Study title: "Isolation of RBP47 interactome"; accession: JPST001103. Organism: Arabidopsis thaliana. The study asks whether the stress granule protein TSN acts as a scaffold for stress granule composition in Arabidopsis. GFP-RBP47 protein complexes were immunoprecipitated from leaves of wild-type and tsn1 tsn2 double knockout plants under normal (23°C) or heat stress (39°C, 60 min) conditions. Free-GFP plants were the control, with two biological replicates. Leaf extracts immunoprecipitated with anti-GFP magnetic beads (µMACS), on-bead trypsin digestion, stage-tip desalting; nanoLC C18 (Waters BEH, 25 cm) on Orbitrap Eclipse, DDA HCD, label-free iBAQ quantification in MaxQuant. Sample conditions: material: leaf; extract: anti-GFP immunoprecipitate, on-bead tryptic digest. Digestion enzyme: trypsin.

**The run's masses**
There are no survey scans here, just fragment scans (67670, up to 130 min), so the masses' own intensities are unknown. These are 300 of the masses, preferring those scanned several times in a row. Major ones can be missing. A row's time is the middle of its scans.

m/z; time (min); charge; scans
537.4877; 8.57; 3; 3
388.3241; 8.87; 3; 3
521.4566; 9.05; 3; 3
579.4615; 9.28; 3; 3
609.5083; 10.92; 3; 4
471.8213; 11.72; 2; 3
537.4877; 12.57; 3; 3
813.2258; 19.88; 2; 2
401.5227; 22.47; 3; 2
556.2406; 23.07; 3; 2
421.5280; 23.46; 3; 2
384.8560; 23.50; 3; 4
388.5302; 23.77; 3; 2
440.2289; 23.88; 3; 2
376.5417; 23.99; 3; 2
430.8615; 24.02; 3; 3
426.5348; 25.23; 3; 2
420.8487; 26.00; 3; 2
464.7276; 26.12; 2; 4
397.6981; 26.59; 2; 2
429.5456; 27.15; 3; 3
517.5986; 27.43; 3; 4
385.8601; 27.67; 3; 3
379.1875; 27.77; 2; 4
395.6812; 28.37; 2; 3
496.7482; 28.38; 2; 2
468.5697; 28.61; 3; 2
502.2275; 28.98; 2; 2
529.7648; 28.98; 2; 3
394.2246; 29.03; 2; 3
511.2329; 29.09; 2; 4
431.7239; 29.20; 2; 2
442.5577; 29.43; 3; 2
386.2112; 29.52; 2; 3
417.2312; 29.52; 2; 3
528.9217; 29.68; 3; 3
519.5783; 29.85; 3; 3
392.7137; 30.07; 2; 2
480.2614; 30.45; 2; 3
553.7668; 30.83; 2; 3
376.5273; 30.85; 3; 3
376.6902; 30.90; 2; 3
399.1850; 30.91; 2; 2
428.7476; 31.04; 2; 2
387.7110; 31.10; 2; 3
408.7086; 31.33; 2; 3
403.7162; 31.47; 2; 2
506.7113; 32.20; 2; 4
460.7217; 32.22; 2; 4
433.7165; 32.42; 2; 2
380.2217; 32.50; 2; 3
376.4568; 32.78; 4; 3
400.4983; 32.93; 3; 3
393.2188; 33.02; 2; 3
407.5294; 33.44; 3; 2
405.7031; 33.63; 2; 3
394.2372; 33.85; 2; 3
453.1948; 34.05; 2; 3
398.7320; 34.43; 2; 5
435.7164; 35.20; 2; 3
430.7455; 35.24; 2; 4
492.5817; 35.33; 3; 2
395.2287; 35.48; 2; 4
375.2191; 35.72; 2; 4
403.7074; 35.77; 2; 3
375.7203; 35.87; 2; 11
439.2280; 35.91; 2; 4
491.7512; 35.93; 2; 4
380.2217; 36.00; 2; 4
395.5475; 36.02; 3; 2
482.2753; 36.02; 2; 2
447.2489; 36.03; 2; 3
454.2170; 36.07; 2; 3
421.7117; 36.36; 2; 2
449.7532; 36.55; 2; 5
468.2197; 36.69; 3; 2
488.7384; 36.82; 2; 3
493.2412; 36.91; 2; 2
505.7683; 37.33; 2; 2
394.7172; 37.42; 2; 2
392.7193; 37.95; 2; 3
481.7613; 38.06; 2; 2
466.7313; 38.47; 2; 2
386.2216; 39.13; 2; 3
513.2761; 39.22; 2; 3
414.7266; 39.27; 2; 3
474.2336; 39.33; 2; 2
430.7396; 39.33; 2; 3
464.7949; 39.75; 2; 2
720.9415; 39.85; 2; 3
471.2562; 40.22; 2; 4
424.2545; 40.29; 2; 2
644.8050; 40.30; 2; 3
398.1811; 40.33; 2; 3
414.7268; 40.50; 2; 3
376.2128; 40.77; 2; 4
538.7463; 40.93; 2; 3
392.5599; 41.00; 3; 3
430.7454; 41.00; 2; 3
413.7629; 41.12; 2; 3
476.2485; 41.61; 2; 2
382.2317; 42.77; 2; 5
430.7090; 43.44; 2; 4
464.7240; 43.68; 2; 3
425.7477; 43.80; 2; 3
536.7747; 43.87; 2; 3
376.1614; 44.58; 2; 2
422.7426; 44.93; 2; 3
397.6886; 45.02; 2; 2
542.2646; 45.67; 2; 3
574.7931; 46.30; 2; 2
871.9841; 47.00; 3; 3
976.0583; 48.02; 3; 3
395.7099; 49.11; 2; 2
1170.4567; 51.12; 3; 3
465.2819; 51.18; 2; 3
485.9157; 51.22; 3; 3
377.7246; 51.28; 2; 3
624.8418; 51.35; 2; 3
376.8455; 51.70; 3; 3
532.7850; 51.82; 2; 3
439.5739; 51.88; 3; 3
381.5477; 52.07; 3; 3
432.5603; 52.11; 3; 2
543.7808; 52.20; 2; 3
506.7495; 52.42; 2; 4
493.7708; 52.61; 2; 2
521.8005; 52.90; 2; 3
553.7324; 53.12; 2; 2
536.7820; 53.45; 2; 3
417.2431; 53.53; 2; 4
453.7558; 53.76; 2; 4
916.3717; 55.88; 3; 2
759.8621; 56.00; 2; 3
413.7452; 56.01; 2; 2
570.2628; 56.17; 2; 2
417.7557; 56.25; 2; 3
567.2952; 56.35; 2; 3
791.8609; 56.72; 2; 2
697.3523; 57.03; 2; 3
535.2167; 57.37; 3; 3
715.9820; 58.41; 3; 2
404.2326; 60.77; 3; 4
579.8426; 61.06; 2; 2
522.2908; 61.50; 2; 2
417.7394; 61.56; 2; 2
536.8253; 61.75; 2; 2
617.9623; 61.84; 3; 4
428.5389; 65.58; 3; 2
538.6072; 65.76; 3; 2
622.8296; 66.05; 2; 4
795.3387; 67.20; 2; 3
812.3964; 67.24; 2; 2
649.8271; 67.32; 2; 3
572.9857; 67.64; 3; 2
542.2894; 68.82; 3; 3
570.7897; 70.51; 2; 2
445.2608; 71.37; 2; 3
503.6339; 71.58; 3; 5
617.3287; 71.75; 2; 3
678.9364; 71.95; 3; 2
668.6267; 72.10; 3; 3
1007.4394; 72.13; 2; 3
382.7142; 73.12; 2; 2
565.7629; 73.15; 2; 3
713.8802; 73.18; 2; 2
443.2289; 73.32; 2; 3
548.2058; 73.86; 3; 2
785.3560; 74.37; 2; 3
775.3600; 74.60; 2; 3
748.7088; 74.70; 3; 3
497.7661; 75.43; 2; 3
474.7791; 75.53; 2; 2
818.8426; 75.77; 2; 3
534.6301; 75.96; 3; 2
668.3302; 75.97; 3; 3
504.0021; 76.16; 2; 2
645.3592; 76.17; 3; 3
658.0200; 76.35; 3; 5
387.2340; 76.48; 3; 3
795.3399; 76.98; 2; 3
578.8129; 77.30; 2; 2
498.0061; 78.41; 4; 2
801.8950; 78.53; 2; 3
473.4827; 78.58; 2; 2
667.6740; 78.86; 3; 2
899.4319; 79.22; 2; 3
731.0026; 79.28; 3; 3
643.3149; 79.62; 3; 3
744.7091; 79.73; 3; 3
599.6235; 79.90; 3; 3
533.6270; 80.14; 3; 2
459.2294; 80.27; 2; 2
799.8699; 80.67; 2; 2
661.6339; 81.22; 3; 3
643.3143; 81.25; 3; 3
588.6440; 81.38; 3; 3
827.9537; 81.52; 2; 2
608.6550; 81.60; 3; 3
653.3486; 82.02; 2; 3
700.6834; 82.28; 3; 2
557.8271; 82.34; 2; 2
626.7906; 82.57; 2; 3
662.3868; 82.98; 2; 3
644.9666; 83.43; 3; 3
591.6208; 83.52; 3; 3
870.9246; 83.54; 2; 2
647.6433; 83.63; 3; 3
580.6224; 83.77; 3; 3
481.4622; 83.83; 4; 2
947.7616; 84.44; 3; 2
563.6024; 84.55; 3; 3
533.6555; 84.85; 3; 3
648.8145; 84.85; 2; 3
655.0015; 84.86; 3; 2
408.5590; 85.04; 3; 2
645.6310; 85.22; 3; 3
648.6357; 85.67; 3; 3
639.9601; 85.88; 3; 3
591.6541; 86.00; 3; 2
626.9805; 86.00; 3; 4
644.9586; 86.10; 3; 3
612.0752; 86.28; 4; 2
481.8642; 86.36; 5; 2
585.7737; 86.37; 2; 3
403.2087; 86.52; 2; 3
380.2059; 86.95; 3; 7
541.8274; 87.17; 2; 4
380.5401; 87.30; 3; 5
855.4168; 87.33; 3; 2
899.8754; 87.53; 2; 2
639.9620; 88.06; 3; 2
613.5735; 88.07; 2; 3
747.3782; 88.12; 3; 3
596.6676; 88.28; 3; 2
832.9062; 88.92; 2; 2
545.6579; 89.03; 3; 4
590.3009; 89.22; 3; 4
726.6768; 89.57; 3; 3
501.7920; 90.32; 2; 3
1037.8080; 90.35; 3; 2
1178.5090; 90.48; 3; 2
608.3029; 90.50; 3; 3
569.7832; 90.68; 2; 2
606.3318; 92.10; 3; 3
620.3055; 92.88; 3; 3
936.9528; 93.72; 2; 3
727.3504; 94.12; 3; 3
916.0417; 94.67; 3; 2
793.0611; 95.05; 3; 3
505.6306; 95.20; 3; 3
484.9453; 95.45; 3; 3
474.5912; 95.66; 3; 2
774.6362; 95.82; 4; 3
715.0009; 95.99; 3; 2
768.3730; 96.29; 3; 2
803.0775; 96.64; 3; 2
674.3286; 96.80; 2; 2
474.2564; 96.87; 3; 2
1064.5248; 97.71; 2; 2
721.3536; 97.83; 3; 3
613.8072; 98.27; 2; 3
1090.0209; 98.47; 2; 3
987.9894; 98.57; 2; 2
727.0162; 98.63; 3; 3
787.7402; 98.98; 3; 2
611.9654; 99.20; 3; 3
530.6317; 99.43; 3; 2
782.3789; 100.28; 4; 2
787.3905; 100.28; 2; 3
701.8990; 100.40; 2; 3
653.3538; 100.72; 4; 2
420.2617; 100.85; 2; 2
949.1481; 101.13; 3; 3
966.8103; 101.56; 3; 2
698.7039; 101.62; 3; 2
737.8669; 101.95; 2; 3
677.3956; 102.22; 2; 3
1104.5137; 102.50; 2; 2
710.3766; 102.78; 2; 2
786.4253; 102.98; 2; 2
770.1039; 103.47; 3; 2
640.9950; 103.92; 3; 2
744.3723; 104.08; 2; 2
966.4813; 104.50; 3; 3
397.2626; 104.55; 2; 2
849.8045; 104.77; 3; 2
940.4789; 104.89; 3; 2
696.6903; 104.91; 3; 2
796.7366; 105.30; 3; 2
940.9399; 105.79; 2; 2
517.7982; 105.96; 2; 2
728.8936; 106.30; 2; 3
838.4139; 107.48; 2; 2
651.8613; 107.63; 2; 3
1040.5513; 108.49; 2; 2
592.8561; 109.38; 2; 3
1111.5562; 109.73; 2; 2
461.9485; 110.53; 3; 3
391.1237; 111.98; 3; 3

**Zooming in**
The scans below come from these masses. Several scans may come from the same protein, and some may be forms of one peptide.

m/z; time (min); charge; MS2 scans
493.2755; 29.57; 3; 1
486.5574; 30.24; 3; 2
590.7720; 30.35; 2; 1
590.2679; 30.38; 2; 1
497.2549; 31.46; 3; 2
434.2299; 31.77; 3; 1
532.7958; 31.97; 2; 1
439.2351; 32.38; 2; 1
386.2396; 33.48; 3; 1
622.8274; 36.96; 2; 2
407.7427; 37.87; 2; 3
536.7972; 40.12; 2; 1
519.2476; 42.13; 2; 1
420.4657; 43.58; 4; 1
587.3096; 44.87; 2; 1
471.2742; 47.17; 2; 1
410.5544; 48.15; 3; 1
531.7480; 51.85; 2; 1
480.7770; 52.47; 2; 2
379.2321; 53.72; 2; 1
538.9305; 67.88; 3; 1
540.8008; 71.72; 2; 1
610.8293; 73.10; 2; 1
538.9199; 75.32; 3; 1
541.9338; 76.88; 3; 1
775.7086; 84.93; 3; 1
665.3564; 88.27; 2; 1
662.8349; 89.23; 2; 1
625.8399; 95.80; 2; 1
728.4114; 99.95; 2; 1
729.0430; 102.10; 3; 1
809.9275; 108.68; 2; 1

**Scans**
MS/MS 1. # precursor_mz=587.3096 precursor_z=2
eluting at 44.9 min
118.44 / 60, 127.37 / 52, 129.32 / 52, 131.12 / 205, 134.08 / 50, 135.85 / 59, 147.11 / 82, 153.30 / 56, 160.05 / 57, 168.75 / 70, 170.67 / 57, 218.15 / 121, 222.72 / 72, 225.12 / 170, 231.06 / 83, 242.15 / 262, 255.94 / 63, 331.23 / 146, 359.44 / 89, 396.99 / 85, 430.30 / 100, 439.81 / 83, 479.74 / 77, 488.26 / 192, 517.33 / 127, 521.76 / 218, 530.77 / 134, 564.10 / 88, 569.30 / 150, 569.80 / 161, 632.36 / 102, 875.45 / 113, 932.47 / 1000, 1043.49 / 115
Labelled peaks:
  147.11 y1 +K
  218.15 y2 +A
  331.23 y3 +L
  430.30 y4 +V
  517.33 y5 +S
  632.36 y6 +D
  875.45 y8 +NE
  932.47 y9 +G
  530.77 y10++ +Q
  242.15 b2 +LQ
  1043.49 y10-NH3
  521.76 y10-H2O++
  225.12 b2-NH3
Match: LQGNEDSVLAK [99%]

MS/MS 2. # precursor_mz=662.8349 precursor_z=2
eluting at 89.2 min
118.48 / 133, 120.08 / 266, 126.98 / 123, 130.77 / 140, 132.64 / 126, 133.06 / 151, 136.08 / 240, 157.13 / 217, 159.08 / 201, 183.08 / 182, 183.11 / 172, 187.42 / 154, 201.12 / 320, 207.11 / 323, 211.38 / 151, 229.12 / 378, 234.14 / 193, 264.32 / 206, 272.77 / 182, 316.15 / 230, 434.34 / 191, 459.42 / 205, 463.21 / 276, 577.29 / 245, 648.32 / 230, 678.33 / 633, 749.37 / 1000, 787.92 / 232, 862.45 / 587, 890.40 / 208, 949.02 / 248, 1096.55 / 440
Labelled peaks:
  234.14 y2 +SK
  577.29 y5 +IDD
  678.33 y6 +T
  749.37 y7 +A
  862.45 y8 +L
  1096.55 y10 +SF
  229.12 b2 +LD
  316.15 b3 +S
  463.21 b4 +F
  201.12 a2
  120.08 imm F
Match: LDSFLATIDDSK [99%]

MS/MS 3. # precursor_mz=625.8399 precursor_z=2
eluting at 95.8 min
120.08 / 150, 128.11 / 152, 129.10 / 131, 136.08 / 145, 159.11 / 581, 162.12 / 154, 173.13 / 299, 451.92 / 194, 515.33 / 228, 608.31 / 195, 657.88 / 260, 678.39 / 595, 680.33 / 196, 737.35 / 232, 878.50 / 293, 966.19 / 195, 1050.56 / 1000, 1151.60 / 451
Labelled peaks:
  515.33 y4
  678.39 y5 +Y
  878.50 y7 +SI
  1050.56 y9 +GD
  1151.60 y10 +T
  173.13 a2
  136.08 imm Y
Match: VTGDSIYNLLR [99%]

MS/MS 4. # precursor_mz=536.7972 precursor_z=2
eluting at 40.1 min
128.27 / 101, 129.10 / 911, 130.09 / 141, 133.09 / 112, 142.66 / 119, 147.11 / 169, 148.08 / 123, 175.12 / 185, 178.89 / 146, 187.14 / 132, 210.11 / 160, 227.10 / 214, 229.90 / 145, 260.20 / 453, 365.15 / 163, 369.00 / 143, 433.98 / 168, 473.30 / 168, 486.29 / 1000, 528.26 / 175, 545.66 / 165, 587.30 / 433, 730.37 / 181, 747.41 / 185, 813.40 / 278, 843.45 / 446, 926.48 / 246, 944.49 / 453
Labelled peaks:
  147.11 y1 +K
  260.20 y2 +I
  486.29 y4 +PE
  730.37 y6 +ED
  843.45 y7 +I
  944.49 y8 +T
  587.30 b5
  813.40 b7 +PE
  926.48 b8 +I
  129.10 y1-H2O
  130.09 y1-NH3
  227.10 int(PE)
Match: KTIEDPEIK [99%]

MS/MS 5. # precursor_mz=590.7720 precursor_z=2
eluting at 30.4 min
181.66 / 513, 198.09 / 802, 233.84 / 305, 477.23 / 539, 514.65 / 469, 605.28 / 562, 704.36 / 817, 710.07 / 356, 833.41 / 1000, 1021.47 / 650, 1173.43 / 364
Labelled peaks:
  477.23 y4
  605.28 y5 +Q
  704.36 y6 +V
  833.41 y7 +E
  1021.47 y9 +GM
  198.09 b3-H2O
Match: ASGMEVQSDQK isolated at M+1 [99%]

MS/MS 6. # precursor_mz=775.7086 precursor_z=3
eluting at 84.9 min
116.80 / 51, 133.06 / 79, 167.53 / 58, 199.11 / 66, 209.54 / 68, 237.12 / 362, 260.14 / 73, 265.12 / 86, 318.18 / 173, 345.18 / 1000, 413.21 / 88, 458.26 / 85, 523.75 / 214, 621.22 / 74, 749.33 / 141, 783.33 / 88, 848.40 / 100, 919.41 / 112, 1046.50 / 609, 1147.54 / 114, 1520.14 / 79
Labelled peaks:
  749.33 y7
  848.40 y8 +V
  1046.50 y10 +PT
  523.75 y10++
  1147.54 y11 +T
  265.12 b2 +TY
  919.41 b9-H2O
  237.12 a2
  199.11 int(TP)
Match: TYNTAADSLLQTPTVDSEN[Deamidated]GVK [55%]; or anything else [45%]

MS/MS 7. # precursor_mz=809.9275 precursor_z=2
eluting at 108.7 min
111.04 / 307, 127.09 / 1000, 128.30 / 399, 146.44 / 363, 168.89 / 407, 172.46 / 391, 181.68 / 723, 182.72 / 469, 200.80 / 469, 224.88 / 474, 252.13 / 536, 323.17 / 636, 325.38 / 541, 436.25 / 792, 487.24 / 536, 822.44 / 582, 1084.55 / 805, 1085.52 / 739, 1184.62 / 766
Labelled peaks:
  822.44 y7
  1084.55 y9 +FD
  252.13 b3 +GPP
  323.17 b4 +A
  436.25 b5 +L
  127.09 a2
Match: GPPALVFDFSQLEAK [90%]

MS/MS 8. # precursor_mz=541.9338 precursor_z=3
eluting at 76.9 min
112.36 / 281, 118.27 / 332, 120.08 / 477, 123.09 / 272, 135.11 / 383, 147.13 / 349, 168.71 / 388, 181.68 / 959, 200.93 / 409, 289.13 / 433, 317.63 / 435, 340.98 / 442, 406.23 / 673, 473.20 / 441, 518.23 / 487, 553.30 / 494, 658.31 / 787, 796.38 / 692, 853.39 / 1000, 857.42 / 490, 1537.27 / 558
Labelled peaks:
  406.23 y4
  553.30 y5 +F
  796.38 y7 +NE
  853.39 y8 +G
  658.31 b6
  120.08 imm F
Match: LSNVEDLGNEFSTAK [90%]

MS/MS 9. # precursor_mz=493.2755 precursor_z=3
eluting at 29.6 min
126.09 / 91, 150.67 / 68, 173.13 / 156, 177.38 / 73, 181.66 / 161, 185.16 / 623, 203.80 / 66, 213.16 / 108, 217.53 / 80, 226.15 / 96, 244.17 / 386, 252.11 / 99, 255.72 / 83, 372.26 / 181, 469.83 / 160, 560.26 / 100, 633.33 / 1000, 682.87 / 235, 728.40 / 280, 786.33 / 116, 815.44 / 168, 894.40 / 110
Labelled peaks:
  244.17 y2 +PK
  372.26 y3 +K
  633.33 y11++
  682.87 y12++ +V
  213.16 b2 +LV
  226.15 y2-H2O
  185.16 a2
Match: LVSGEQQQHVKPK [90%]

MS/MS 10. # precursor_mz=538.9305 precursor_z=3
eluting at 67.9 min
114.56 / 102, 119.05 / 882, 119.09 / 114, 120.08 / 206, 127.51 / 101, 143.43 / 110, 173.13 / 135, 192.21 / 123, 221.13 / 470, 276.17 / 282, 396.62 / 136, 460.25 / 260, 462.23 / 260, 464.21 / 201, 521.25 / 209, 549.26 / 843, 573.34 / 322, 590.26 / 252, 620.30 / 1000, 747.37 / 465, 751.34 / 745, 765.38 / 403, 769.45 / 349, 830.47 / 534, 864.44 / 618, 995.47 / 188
Labelled peaks:
  276.17 y2 +TR
  462.23 y4 +GE
  549.26 y5 +S
  620.30 y6 +A
  751.34 y7 +M
  464.21 b4
  765.38 b7 +LST
  864.44 b8 +V
  747.37 b7-H2O
Match: KGDYLSTVMASGETR [99%]

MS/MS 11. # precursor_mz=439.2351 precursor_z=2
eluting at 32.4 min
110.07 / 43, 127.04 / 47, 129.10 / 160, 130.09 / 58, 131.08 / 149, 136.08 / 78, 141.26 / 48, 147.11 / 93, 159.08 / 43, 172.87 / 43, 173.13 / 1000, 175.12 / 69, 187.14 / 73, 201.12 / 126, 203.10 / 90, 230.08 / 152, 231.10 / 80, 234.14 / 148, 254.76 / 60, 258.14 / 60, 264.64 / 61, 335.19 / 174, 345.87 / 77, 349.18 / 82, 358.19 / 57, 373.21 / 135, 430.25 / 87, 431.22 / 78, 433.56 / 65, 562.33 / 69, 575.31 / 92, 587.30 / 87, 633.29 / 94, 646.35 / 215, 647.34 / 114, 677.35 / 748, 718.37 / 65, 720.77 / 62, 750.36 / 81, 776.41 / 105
Labelled peaks:
  147.11 y1 +K
  234.14 y2 +S
  335.19 y3 +T
  677.35 y6 +DNL
  776.41 y7 +V
  201.12 b2 +TV
  129.10 y1-H2O
  130.09 y1-NH3
  173.13 a2
  230.08 int(DN)
Match: TVDNLTSK [90%]; or TVDASEKK [5%]
The evidence is split between these peptides.

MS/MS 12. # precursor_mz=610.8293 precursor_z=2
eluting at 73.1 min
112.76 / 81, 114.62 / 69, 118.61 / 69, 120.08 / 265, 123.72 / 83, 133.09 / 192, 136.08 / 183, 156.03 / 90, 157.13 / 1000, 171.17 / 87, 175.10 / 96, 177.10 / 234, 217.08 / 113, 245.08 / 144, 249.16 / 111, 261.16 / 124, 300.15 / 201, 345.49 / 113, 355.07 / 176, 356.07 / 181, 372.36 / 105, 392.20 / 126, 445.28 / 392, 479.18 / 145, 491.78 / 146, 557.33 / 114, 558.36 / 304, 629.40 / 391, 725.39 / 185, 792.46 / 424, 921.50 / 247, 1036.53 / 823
Labelled peaks:
  445.28 y4
  558.36 y5 +I
  629.40 y6 +A
  792.46 y7 +Y
  921.50 y8 +E
  1036.53 y9 +D
  300.15 b3 +AID
  157.13 a2
  217.08 int(DE-CO)
  245.08 int(DE)
  479.18 int(DEYA)
  136.08 imm Y
Match: AIDEYAIGQLK [99%]

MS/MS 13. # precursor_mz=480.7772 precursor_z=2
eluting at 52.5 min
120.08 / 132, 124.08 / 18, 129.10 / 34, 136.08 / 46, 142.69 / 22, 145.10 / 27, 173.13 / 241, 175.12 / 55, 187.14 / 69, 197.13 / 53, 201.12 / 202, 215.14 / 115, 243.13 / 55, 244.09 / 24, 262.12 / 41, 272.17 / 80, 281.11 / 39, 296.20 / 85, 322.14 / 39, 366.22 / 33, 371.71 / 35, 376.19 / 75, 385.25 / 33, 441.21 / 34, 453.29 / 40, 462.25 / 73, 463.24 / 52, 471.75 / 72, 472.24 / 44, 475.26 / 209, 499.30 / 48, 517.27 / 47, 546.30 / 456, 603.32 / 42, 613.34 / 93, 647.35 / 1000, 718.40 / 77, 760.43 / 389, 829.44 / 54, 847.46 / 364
Labelled peaks:
  175.12 y1 +R
  376.19 y3 +NS
  475.26 y4 +V
  546.30 y5 +A
  647.35 y6 +T
  760.43 y7 +I
  847.46 y8 +S
  201.12 b2 +LS
  371.71 y7-H2O++
  296.20 b3-H2O
  173.13 a2
  187.14 int(IT-CO)
  197.13 int(IT-H2O)
  215.14 int(IT)
Match: LSITAVNSR [99%]

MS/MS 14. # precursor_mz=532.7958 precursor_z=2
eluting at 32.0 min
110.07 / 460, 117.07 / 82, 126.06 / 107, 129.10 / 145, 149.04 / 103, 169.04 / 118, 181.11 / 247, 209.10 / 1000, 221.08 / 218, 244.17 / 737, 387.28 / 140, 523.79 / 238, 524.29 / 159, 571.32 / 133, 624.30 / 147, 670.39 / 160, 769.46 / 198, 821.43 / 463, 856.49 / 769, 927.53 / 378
Labelled peaks:
  244.17 y2 +PK
  571.32 y6
  670.39 y7 +V
  769.46 y8 +V
  856.49 y9 +S
  927.53 y10 +A
  209.10 b2 +HA
  821.43 b9
  129.10 y1-H2O
  181.11 a2
  523.79 precursor-H2O++
  524.29 precursor-NH3++
  110.07 imm H
Match: HASVVGQAAPK [99%]

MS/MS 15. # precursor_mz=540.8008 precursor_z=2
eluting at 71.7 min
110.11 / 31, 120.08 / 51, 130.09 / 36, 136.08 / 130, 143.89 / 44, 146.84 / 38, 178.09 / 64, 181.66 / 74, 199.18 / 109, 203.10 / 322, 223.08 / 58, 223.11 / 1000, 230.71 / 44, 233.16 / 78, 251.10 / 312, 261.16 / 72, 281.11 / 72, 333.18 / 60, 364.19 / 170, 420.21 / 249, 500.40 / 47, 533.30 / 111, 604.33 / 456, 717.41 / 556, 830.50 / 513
Labelled peaks:
  333.18 y3 +GEK
  420.21 y4 +S
  533.30 y5 +I
  604.33 y6 +A
  717.41 y7 +I
  830.50 y8 +L
  251.10 b2 +SY
  364.19 b3 +L
  130.09 y1-NH3
  223.11 a2
  136.08 imm Y
Match: SYLIAISGEK [99%]

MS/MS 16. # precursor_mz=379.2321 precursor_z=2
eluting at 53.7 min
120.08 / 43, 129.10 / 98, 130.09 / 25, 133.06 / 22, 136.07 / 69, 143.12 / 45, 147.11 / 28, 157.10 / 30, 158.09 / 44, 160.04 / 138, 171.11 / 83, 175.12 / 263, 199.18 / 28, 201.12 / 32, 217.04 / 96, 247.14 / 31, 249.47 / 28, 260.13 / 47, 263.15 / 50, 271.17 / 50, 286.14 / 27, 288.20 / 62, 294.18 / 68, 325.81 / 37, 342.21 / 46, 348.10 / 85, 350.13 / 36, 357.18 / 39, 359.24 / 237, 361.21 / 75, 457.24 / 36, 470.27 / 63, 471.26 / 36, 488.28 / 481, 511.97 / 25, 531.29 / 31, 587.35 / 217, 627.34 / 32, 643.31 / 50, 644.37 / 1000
Labelled peaks:
  175.12 y1 +R
  288.20 y2 +L
  359.24 y3 +A
  488.28 y4 +E
  587.35 y5 +V
  294.18 y5++
  644.37 y6 +G
  171.11 b2 +LG
  470.27 b5 +VEA
  158.09 y1-NH3
  271.17 y2-NH3
  342.21 y3-NH3
  471.26 y4-NH3
  627.34 y6-NH3
  143.12 a2
  129.10 int(GV-CO)
  157.10 int(GV)
  286.14 int(GVE)
  357.18 int(GVEA)
Match: LGVEALR [99%]

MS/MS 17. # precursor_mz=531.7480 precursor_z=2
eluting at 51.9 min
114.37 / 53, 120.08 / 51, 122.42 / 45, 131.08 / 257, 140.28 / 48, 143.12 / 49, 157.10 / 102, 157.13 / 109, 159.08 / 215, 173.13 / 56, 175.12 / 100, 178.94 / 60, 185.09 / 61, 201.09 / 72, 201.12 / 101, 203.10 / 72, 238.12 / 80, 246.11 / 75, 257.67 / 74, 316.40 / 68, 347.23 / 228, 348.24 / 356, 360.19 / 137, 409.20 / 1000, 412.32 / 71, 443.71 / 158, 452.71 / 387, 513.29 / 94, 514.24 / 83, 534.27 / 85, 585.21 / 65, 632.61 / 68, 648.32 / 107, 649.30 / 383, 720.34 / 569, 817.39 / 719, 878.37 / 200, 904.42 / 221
Labelled peaks:
  175.12 y1 +R
  534.27 y4 +DLM
  649.30 y5 +D
  720.34 y6 +A
  817.39 y7 +P
  409.20 y7++
  904.42 y8 +S
  452.71 y8++
  159.08 b2 +SA
  246.11 b3 +S
  443.71 y8-H2O++
  131.08 a2
  157.10 int(SP-CO)
  185.09 int(SP)
Match: SASPADDLMR [99%]

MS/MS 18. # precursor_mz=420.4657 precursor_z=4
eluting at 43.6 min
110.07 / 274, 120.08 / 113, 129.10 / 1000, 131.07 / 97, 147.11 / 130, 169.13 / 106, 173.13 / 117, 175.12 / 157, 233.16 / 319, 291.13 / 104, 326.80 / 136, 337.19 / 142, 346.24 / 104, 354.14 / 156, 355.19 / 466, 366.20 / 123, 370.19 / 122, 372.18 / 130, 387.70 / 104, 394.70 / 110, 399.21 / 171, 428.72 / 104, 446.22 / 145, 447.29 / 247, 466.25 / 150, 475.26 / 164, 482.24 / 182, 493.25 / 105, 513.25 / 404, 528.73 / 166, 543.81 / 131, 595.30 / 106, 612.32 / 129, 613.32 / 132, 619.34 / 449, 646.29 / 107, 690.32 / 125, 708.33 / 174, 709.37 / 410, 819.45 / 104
Labelled peaks:
  175.12 y1 +R
  399.21 y3 +SH
  513.25 y4 +N
  612.32 y5 +V
  709.37 y6 +P
  355.19 y6++
  366.20 y9+++ +HHL
  613.32 y10++ +E
  595.30 y5-NH3
  372.18 int(IEE)
  110.07 imm H
Match: NPIEEHHLPVNSHR [99%]

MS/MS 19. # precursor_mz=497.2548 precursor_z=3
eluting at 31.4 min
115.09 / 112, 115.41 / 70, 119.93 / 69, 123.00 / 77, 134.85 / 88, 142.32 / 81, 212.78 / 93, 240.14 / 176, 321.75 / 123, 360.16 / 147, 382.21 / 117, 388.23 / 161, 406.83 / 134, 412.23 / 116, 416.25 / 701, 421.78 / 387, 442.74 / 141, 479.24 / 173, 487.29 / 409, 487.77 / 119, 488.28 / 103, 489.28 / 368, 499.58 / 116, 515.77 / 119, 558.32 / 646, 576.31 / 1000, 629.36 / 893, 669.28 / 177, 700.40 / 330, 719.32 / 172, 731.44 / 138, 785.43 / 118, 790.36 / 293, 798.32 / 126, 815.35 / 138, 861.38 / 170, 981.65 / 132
Labelled peaks:
  416.25 y4
  487.29 y5 +A
  558.32 y6 +A
  629.36 y7 +A
  700.40 y8 +A
  719.32 b7
  360.16 b7++
  790.36 b8 +A
  861.38 b9 +A
  240.14 b2-H2O
Match: EKTDSSAAAAAAPATK [90%]

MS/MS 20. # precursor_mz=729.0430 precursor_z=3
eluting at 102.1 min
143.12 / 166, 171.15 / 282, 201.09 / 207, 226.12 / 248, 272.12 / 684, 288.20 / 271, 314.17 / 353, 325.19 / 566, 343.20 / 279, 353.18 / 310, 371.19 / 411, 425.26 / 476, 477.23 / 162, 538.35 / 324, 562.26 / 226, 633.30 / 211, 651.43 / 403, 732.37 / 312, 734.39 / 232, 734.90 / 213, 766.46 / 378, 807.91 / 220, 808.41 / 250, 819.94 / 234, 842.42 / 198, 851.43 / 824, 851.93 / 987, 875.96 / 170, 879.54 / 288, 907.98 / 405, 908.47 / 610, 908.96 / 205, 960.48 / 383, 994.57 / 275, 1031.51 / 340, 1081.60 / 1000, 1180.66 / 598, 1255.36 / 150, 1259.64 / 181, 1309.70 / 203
Labelled peaks:
  288.20 y2 +IR
  425.26 y3 +H
  538.35 y4 +L
  651.43 y5 +L
  766.46 y6 +D
  879.54 y7 +L
  994.57 y8 +D
  1081.60 y9 +S
  1180.66 y10 +V
  1309.70 y11 +E
  734.39 y13++ +GT
  807.91 y14++ +M[Oxidation]
  851.43 y15++ +S
  907.98 y16++ +I
  201.09 b2 +EA
  272.12 b3 +A
  371.19 b4 +V
  842.42 y15-H2O++
  353.18 b4-H2O
  343.20 a4
  808.41 y14++ iso1
  851.93 y15++ iso1
Match: EAAVISM[Oxidation]GTEVSDLDLLHIR [99%]

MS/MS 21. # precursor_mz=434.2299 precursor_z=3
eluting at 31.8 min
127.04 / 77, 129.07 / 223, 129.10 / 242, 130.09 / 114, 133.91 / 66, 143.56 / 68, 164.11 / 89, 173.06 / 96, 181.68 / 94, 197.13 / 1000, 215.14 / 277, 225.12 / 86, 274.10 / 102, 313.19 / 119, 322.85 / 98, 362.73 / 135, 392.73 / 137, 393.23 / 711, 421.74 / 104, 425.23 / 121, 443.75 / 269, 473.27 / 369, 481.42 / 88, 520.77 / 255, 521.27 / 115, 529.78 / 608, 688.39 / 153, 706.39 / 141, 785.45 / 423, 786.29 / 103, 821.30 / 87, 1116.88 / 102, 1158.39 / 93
Labelled peaks:
  473.27 y4
  688.39 y6 +SK
  785.45 y7 +P
  393.23 y7++
  443.75 y8++ +T
  529.78 y10++ +GD
  129.10 y1-H2O
  130.09 y1-NH3
  520.77 y10-H2O++
  521.27 y10-NH3++
  225.12 b2-H2O
  215.14 a2
  173.06 int(GD)
  274.10 int(GDT)
  313.19 int(PSK)
Match: EIGDTPSKPTQK [90%]

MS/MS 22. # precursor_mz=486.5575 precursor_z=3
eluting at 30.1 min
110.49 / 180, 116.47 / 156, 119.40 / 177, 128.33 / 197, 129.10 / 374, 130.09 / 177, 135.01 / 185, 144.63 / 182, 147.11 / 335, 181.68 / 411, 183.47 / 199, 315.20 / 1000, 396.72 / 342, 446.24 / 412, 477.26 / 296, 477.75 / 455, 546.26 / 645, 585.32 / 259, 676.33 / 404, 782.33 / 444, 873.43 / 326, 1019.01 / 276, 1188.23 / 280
Labelled peaks:
  147.11 y1 +K
  315.20 y3 +PA
  446.24 y4 +M
  676.33 y6 +TE
  782.33 b6
  129.10 y1-H2O
  130.09 y1-NH3
Match: KHEEEETEMPAK [90%]

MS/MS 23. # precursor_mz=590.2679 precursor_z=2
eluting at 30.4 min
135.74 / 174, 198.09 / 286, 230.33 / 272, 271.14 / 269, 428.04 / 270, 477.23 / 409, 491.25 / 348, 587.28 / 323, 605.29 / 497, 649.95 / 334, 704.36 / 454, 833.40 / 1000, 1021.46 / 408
Labelled peaks:
  477.23 y4
  605.29 y5 +Q
  704.36 y6 +V
  833.40 y7 +E
  1021.46 y9 +GM
  587.28 y5-H2O
  198.09 b3-H2O
Match: ASGMEVQSDQK [99%]

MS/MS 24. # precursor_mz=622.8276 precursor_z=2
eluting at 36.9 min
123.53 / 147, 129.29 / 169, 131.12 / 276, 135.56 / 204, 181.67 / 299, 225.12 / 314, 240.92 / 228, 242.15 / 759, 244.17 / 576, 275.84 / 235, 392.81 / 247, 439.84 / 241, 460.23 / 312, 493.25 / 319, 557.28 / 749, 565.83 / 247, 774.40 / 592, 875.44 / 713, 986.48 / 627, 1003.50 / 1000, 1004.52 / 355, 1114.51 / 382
Labelled peaks:
  244.17 y2 +PK
  774.40 y7
  875.44 y8 +T
  1003.50 y9 +Q
  242.15 b2 +IQ
  986.48 y9-NH3
  493.25 y9-H2O++
  557.28 y10-H2O++
  225.12 b2-NH3
Match: IQQTSDSIQPK [90%]

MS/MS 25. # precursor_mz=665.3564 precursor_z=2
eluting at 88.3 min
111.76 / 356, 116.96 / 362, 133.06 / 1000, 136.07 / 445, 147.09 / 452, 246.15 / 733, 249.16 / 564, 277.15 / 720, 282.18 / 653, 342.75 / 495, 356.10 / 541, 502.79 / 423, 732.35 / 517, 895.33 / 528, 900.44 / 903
Labelled peaks:
  133.06 y1 +N
  246.15 y2 +L
  277.15 b2 +LY
  732.35 b7
  900.44 b9 +PA
  249.16 a2
  282.18 int(PAL)
  136.07 imm Y
Match: LYAPESAPALALN [90%]

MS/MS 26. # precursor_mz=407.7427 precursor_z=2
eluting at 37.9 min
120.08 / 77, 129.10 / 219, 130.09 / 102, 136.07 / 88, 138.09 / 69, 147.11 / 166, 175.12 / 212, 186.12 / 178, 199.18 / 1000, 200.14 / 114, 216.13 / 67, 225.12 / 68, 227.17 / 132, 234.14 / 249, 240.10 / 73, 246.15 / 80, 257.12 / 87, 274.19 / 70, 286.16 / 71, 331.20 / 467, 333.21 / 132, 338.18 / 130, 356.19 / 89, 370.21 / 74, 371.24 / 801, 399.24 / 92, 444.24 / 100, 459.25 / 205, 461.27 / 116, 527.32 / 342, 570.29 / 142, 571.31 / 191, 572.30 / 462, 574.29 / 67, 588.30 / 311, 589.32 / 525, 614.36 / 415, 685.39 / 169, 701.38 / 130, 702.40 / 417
Labelled peaks:
  147.11 y1 +K
  234.14 y2 +S
  333.21 y3 +V
  461.27 y4 +Q
  589.32 y5 +Q
  129.10 y1-H2O
  130.09 y1-NH3
  216.13 y2-H2O
  444.24 y4-NH3
  572.30 y5-NH3
  286.16 y5-H2O++
  356.19 int(QQV)
Match: KPQQVSK [90%]

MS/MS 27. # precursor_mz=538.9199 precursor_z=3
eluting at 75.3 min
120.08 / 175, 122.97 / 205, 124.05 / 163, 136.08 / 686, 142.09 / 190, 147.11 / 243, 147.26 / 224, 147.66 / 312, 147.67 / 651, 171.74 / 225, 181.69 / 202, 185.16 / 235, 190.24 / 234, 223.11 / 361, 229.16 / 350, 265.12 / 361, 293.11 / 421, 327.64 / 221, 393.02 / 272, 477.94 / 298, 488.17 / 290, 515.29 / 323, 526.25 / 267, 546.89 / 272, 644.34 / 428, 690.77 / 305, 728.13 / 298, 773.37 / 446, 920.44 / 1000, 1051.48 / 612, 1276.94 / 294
Labelled peaks:
  147.11 y1 +K
  515.29 y4 +DRP
  644.34 y5 +E
  773.37 y6 +E
  920.44 y7 +F
  1051.48 y8 +M
  526.25 y8++
  120.08 imm F
  136.08 imm Y
Match: ASYELMFEEDRPK [99%]

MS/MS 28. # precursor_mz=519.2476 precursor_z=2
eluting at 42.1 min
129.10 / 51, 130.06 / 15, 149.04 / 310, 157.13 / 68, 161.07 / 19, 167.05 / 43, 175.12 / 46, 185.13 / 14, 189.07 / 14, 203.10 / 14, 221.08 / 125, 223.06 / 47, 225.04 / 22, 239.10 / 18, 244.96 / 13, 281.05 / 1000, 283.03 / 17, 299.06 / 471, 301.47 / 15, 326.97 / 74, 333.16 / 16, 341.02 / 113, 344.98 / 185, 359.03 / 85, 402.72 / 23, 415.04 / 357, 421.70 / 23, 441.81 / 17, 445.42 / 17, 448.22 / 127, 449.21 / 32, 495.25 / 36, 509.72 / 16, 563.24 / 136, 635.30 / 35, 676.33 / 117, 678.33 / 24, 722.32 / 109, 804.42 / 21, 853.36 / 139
Labelled peaks:
  175.12 y1 +R
  635.30 y5
  722.32 y6 +S
  853.36 y7 +M
  185.13 b2 +AL
  157.13 a2
Match: ALMSSNMQR [65%]; or anything else [35%]

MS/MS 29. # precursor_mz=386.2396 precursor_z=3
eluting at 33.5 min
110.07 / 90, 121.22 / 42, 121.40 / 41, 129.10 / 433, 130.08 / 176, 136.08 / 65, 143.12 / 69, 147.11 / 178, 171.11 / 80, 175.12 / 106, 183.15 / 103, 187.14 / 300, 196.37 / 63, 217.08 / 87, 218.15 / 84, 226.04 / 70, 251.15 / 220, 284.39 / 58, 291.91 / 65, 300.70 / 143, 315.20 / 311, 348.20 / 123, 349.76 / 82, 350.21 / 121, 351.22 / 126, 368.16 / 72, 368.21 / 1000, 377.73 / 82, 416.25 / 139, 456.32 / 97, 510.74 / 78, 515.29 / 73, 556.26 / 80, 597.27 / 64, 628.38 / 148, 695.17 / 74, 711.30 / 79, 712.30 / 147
Labelled peaks:
  147.11 y1 +K
  218.15 y2 +A
  315.20 y3 +P
  416.25 y4 +T
  129.10 b2++ +KK
  515.29 b6
  628.38 b7 +L
  130.08 y1-NH3
Match: KKGSGGLITPAK [99%]

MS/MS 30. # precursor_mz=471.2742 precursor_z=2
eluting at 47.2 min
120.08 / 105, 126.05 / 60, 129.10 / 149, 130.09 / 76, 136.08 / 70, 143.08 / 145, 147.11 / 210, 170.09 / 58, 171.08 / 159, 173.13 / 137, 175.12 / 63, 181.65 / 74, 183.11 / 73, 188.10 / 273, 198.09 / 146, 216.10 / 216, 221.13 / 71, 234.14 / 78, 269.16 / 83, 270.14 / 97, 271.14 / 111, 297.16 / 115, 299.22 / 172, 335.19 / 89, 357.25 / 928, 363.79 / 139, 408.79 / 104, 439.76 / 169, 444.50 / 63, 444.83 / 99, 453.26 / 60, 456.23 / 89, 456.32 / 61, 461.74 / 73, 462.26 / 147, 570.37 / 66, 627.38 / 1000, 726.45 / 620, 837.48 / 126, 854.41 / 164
Labelled peaks:
  147.11 y1 +K
  357.25 y3 +PL
  456.32 y4 +V
  570.37 y5 +N
  627.38 y6 +G
  726.45 y7 +V
  216.10 b2 +NT
  129.10 y1-H2O
  130.09 y1-NH3
  198.09 b2-H2O
  297.16 b3-H2O
  188.10 a2
  271.14 int(VGN)
Match: NTVGNVPLK [99%]

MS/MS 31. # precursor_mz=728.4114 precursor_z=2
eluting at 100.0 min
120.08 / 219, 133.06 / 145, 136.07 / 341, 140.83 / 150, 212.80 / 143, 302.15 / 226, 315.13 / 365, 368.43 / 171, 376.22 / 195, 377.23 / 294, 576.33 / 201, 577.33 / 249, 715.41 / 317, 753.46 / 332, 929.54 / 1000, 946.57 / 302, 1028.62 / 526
Labelled peaks:
  715.41 y6
  929.54 y8 +TI
  1028.62 y9 +V
  315.13 b3 +AEN
Match: AENLVTIQDAILR [90%]

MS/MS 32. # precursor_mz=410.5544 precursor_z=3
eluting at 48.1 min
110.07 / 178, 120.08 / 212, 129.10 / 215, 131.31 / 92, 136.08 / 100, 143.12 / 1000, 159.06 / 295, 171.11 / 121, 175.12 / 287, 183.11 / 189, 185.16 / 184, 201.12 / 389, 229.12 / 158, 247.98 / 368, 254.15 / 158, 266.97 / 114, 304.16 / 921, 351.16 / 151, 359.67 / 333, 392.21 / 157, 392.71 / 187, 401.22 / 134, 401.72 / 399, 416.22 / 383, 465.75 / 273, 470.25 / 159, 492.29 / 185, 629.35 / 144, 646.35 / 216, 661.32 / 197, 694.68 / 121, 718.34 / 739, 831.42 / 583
Labelled peaks:
  175.12 y1 +R
  304.16 y2 +E
  661.32 y5 +NKD
  718.34 y6 +G
  359.67 y6++
  831.42 y7 +L
  416.22 y7++
  465.75 y8++ +V
  171.11 b2 +GL
  351.16 y6-NH3++
  143.12 a2
  201.12 int(EV-CO)
  229.12 int(EV)
Match: GLEVLGNKDER [99%]

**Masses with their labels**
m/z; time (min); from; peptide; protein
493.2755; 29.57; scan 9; LVSGEQQQHVKPK; APUM24
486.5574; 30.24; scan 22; KHEEEETEMPAK; NOP5-1
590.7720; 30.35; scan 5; ASGMEVQSDQK isolated at M+1; Translation initiation factor eIF2B subunit delta (A0A654G655)
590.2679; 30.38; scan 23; ASGMEVQSDQK; Translation initiation factor eIF2B subunit delta (A0A654G655)
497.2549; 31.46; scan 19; EKTDSSAAAAAAPATK; psaD1
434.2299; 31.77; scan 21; EIGDTPSKPTQK; CYP57
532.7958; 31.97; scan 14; HASVVGQAAPK; NOP5-1
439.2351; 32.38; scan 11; TVDNLTSK; At5g14050
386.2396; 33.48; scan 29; KKGSGGLITPAK; NOP5-1
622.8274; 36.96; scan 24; IQQTSDSIQPK; At3g06530
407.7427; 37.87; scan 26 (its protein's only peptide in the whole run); KPQQVSK; F9E11.1 (rests on one peptide)
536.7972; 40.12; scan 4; KTIEDPEIK; EBP1
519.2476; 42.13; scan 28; ALMSSNMQR (uncertain); rpoB, if the peptide is right
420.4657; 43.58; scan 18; NPIEEHHLPVNSHR; F24I3.80
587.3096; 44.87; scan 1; LQGNEDSVLAK; CYP57
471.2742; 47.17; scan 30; NTVGNVPLK; BOP1
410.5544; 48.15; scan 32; GLEVLGNKDER; At3g06530
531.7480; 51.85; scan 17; SASPADDLMR; At2g21390
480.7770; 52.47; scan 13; LSITAVNSR; F24I3.80
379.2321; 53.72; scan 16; LGVEALR; At2g21390 (or a close relative)
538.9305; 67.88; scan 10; KGDYLSTVMASGETR; BOP1
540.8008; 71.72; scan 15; SYLIAISGEK; PSAF
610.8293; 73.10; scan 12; AIDEYAIGQLK; HSP90-3 (or a close relative)
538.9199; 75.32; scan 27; ASYELMFEEDRPK; BOP1
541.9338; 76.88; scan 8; LSNVEDLGNEFSTAK; NOP5-1
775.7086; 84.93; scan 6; TYNTAADSLLQTPTVDSEN[Deamidated]GVK (uncertain); NOP5-1, if the peptide is right
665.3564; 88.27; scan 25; LYAPESAPALALN; PSAF
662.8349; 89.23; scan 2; LDSFLATIDDSK; BOP1
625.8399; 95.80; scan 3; VTGDSIYNLLR; CYP57
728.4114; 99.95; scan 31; AENLVTIQDAILR; At3g06530
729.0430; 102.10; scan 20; EAAVISM[Oxidation]GTEVSDLDLLHIR; NOP5-1
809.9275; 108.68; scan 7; GPPALVFDFSQLEAK; At2g21390

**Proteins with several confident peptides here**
- Scans 1, 3 and 21: 3 peptides of Peptidyl-prolyl cis-trans isomerase CYP57 (CYP57, Q6Q152). These scans cover residues 134-144, 311-322 and 396-406 of its 504 residues.
- Scans 2, 10, 27 and 30: 4 peptides of Ribosome biogenesis protein BOP1 homolog (BOP1, F4IH25). These scans cover residues 147-155, 181-192, 339-351 and 552-566 of its 753 residues.
- Scans 7, 16 and 17: 3 peptides of Coatomer subunit alpha-2 (At2g21390, Q9SJT9). These scans cover residues 171-180, 679-685 and 992-1006 of its 1218 residues. 1 of the peptides could also come from a close relative.
- Scans 8, 14, 20, 22 and 29: 5 peptides of Probable nucleolar protein 5-1 (NOP5-1, O04658). These scans cover residues 22-36, 234-253, 341-351, 422-433 and 507-518 of its 533 residues. Scan 6 may belong here too.
- Scans 13 and 18: 2 peptides of At3g57000 (F24I3.80, Q9M1J8). These scans cover residues 193-201 and 210-223 of its 298 residues.
- Scans 15 and 25: 2 peptides of Photosystem I reaction center subunit III, chloroplastic (PSAF, Q9SHE8). These scans cover residues 98-110 and 170-179 of its 221 residues.
- Scans 24, 31 and 32: 3 peptides of Uncharacterized protein At3g06530 (At3g06530, Q9C8Z4). These scans cover residues 54-64, 502-514 and 2022-2032 of its 2197 residues.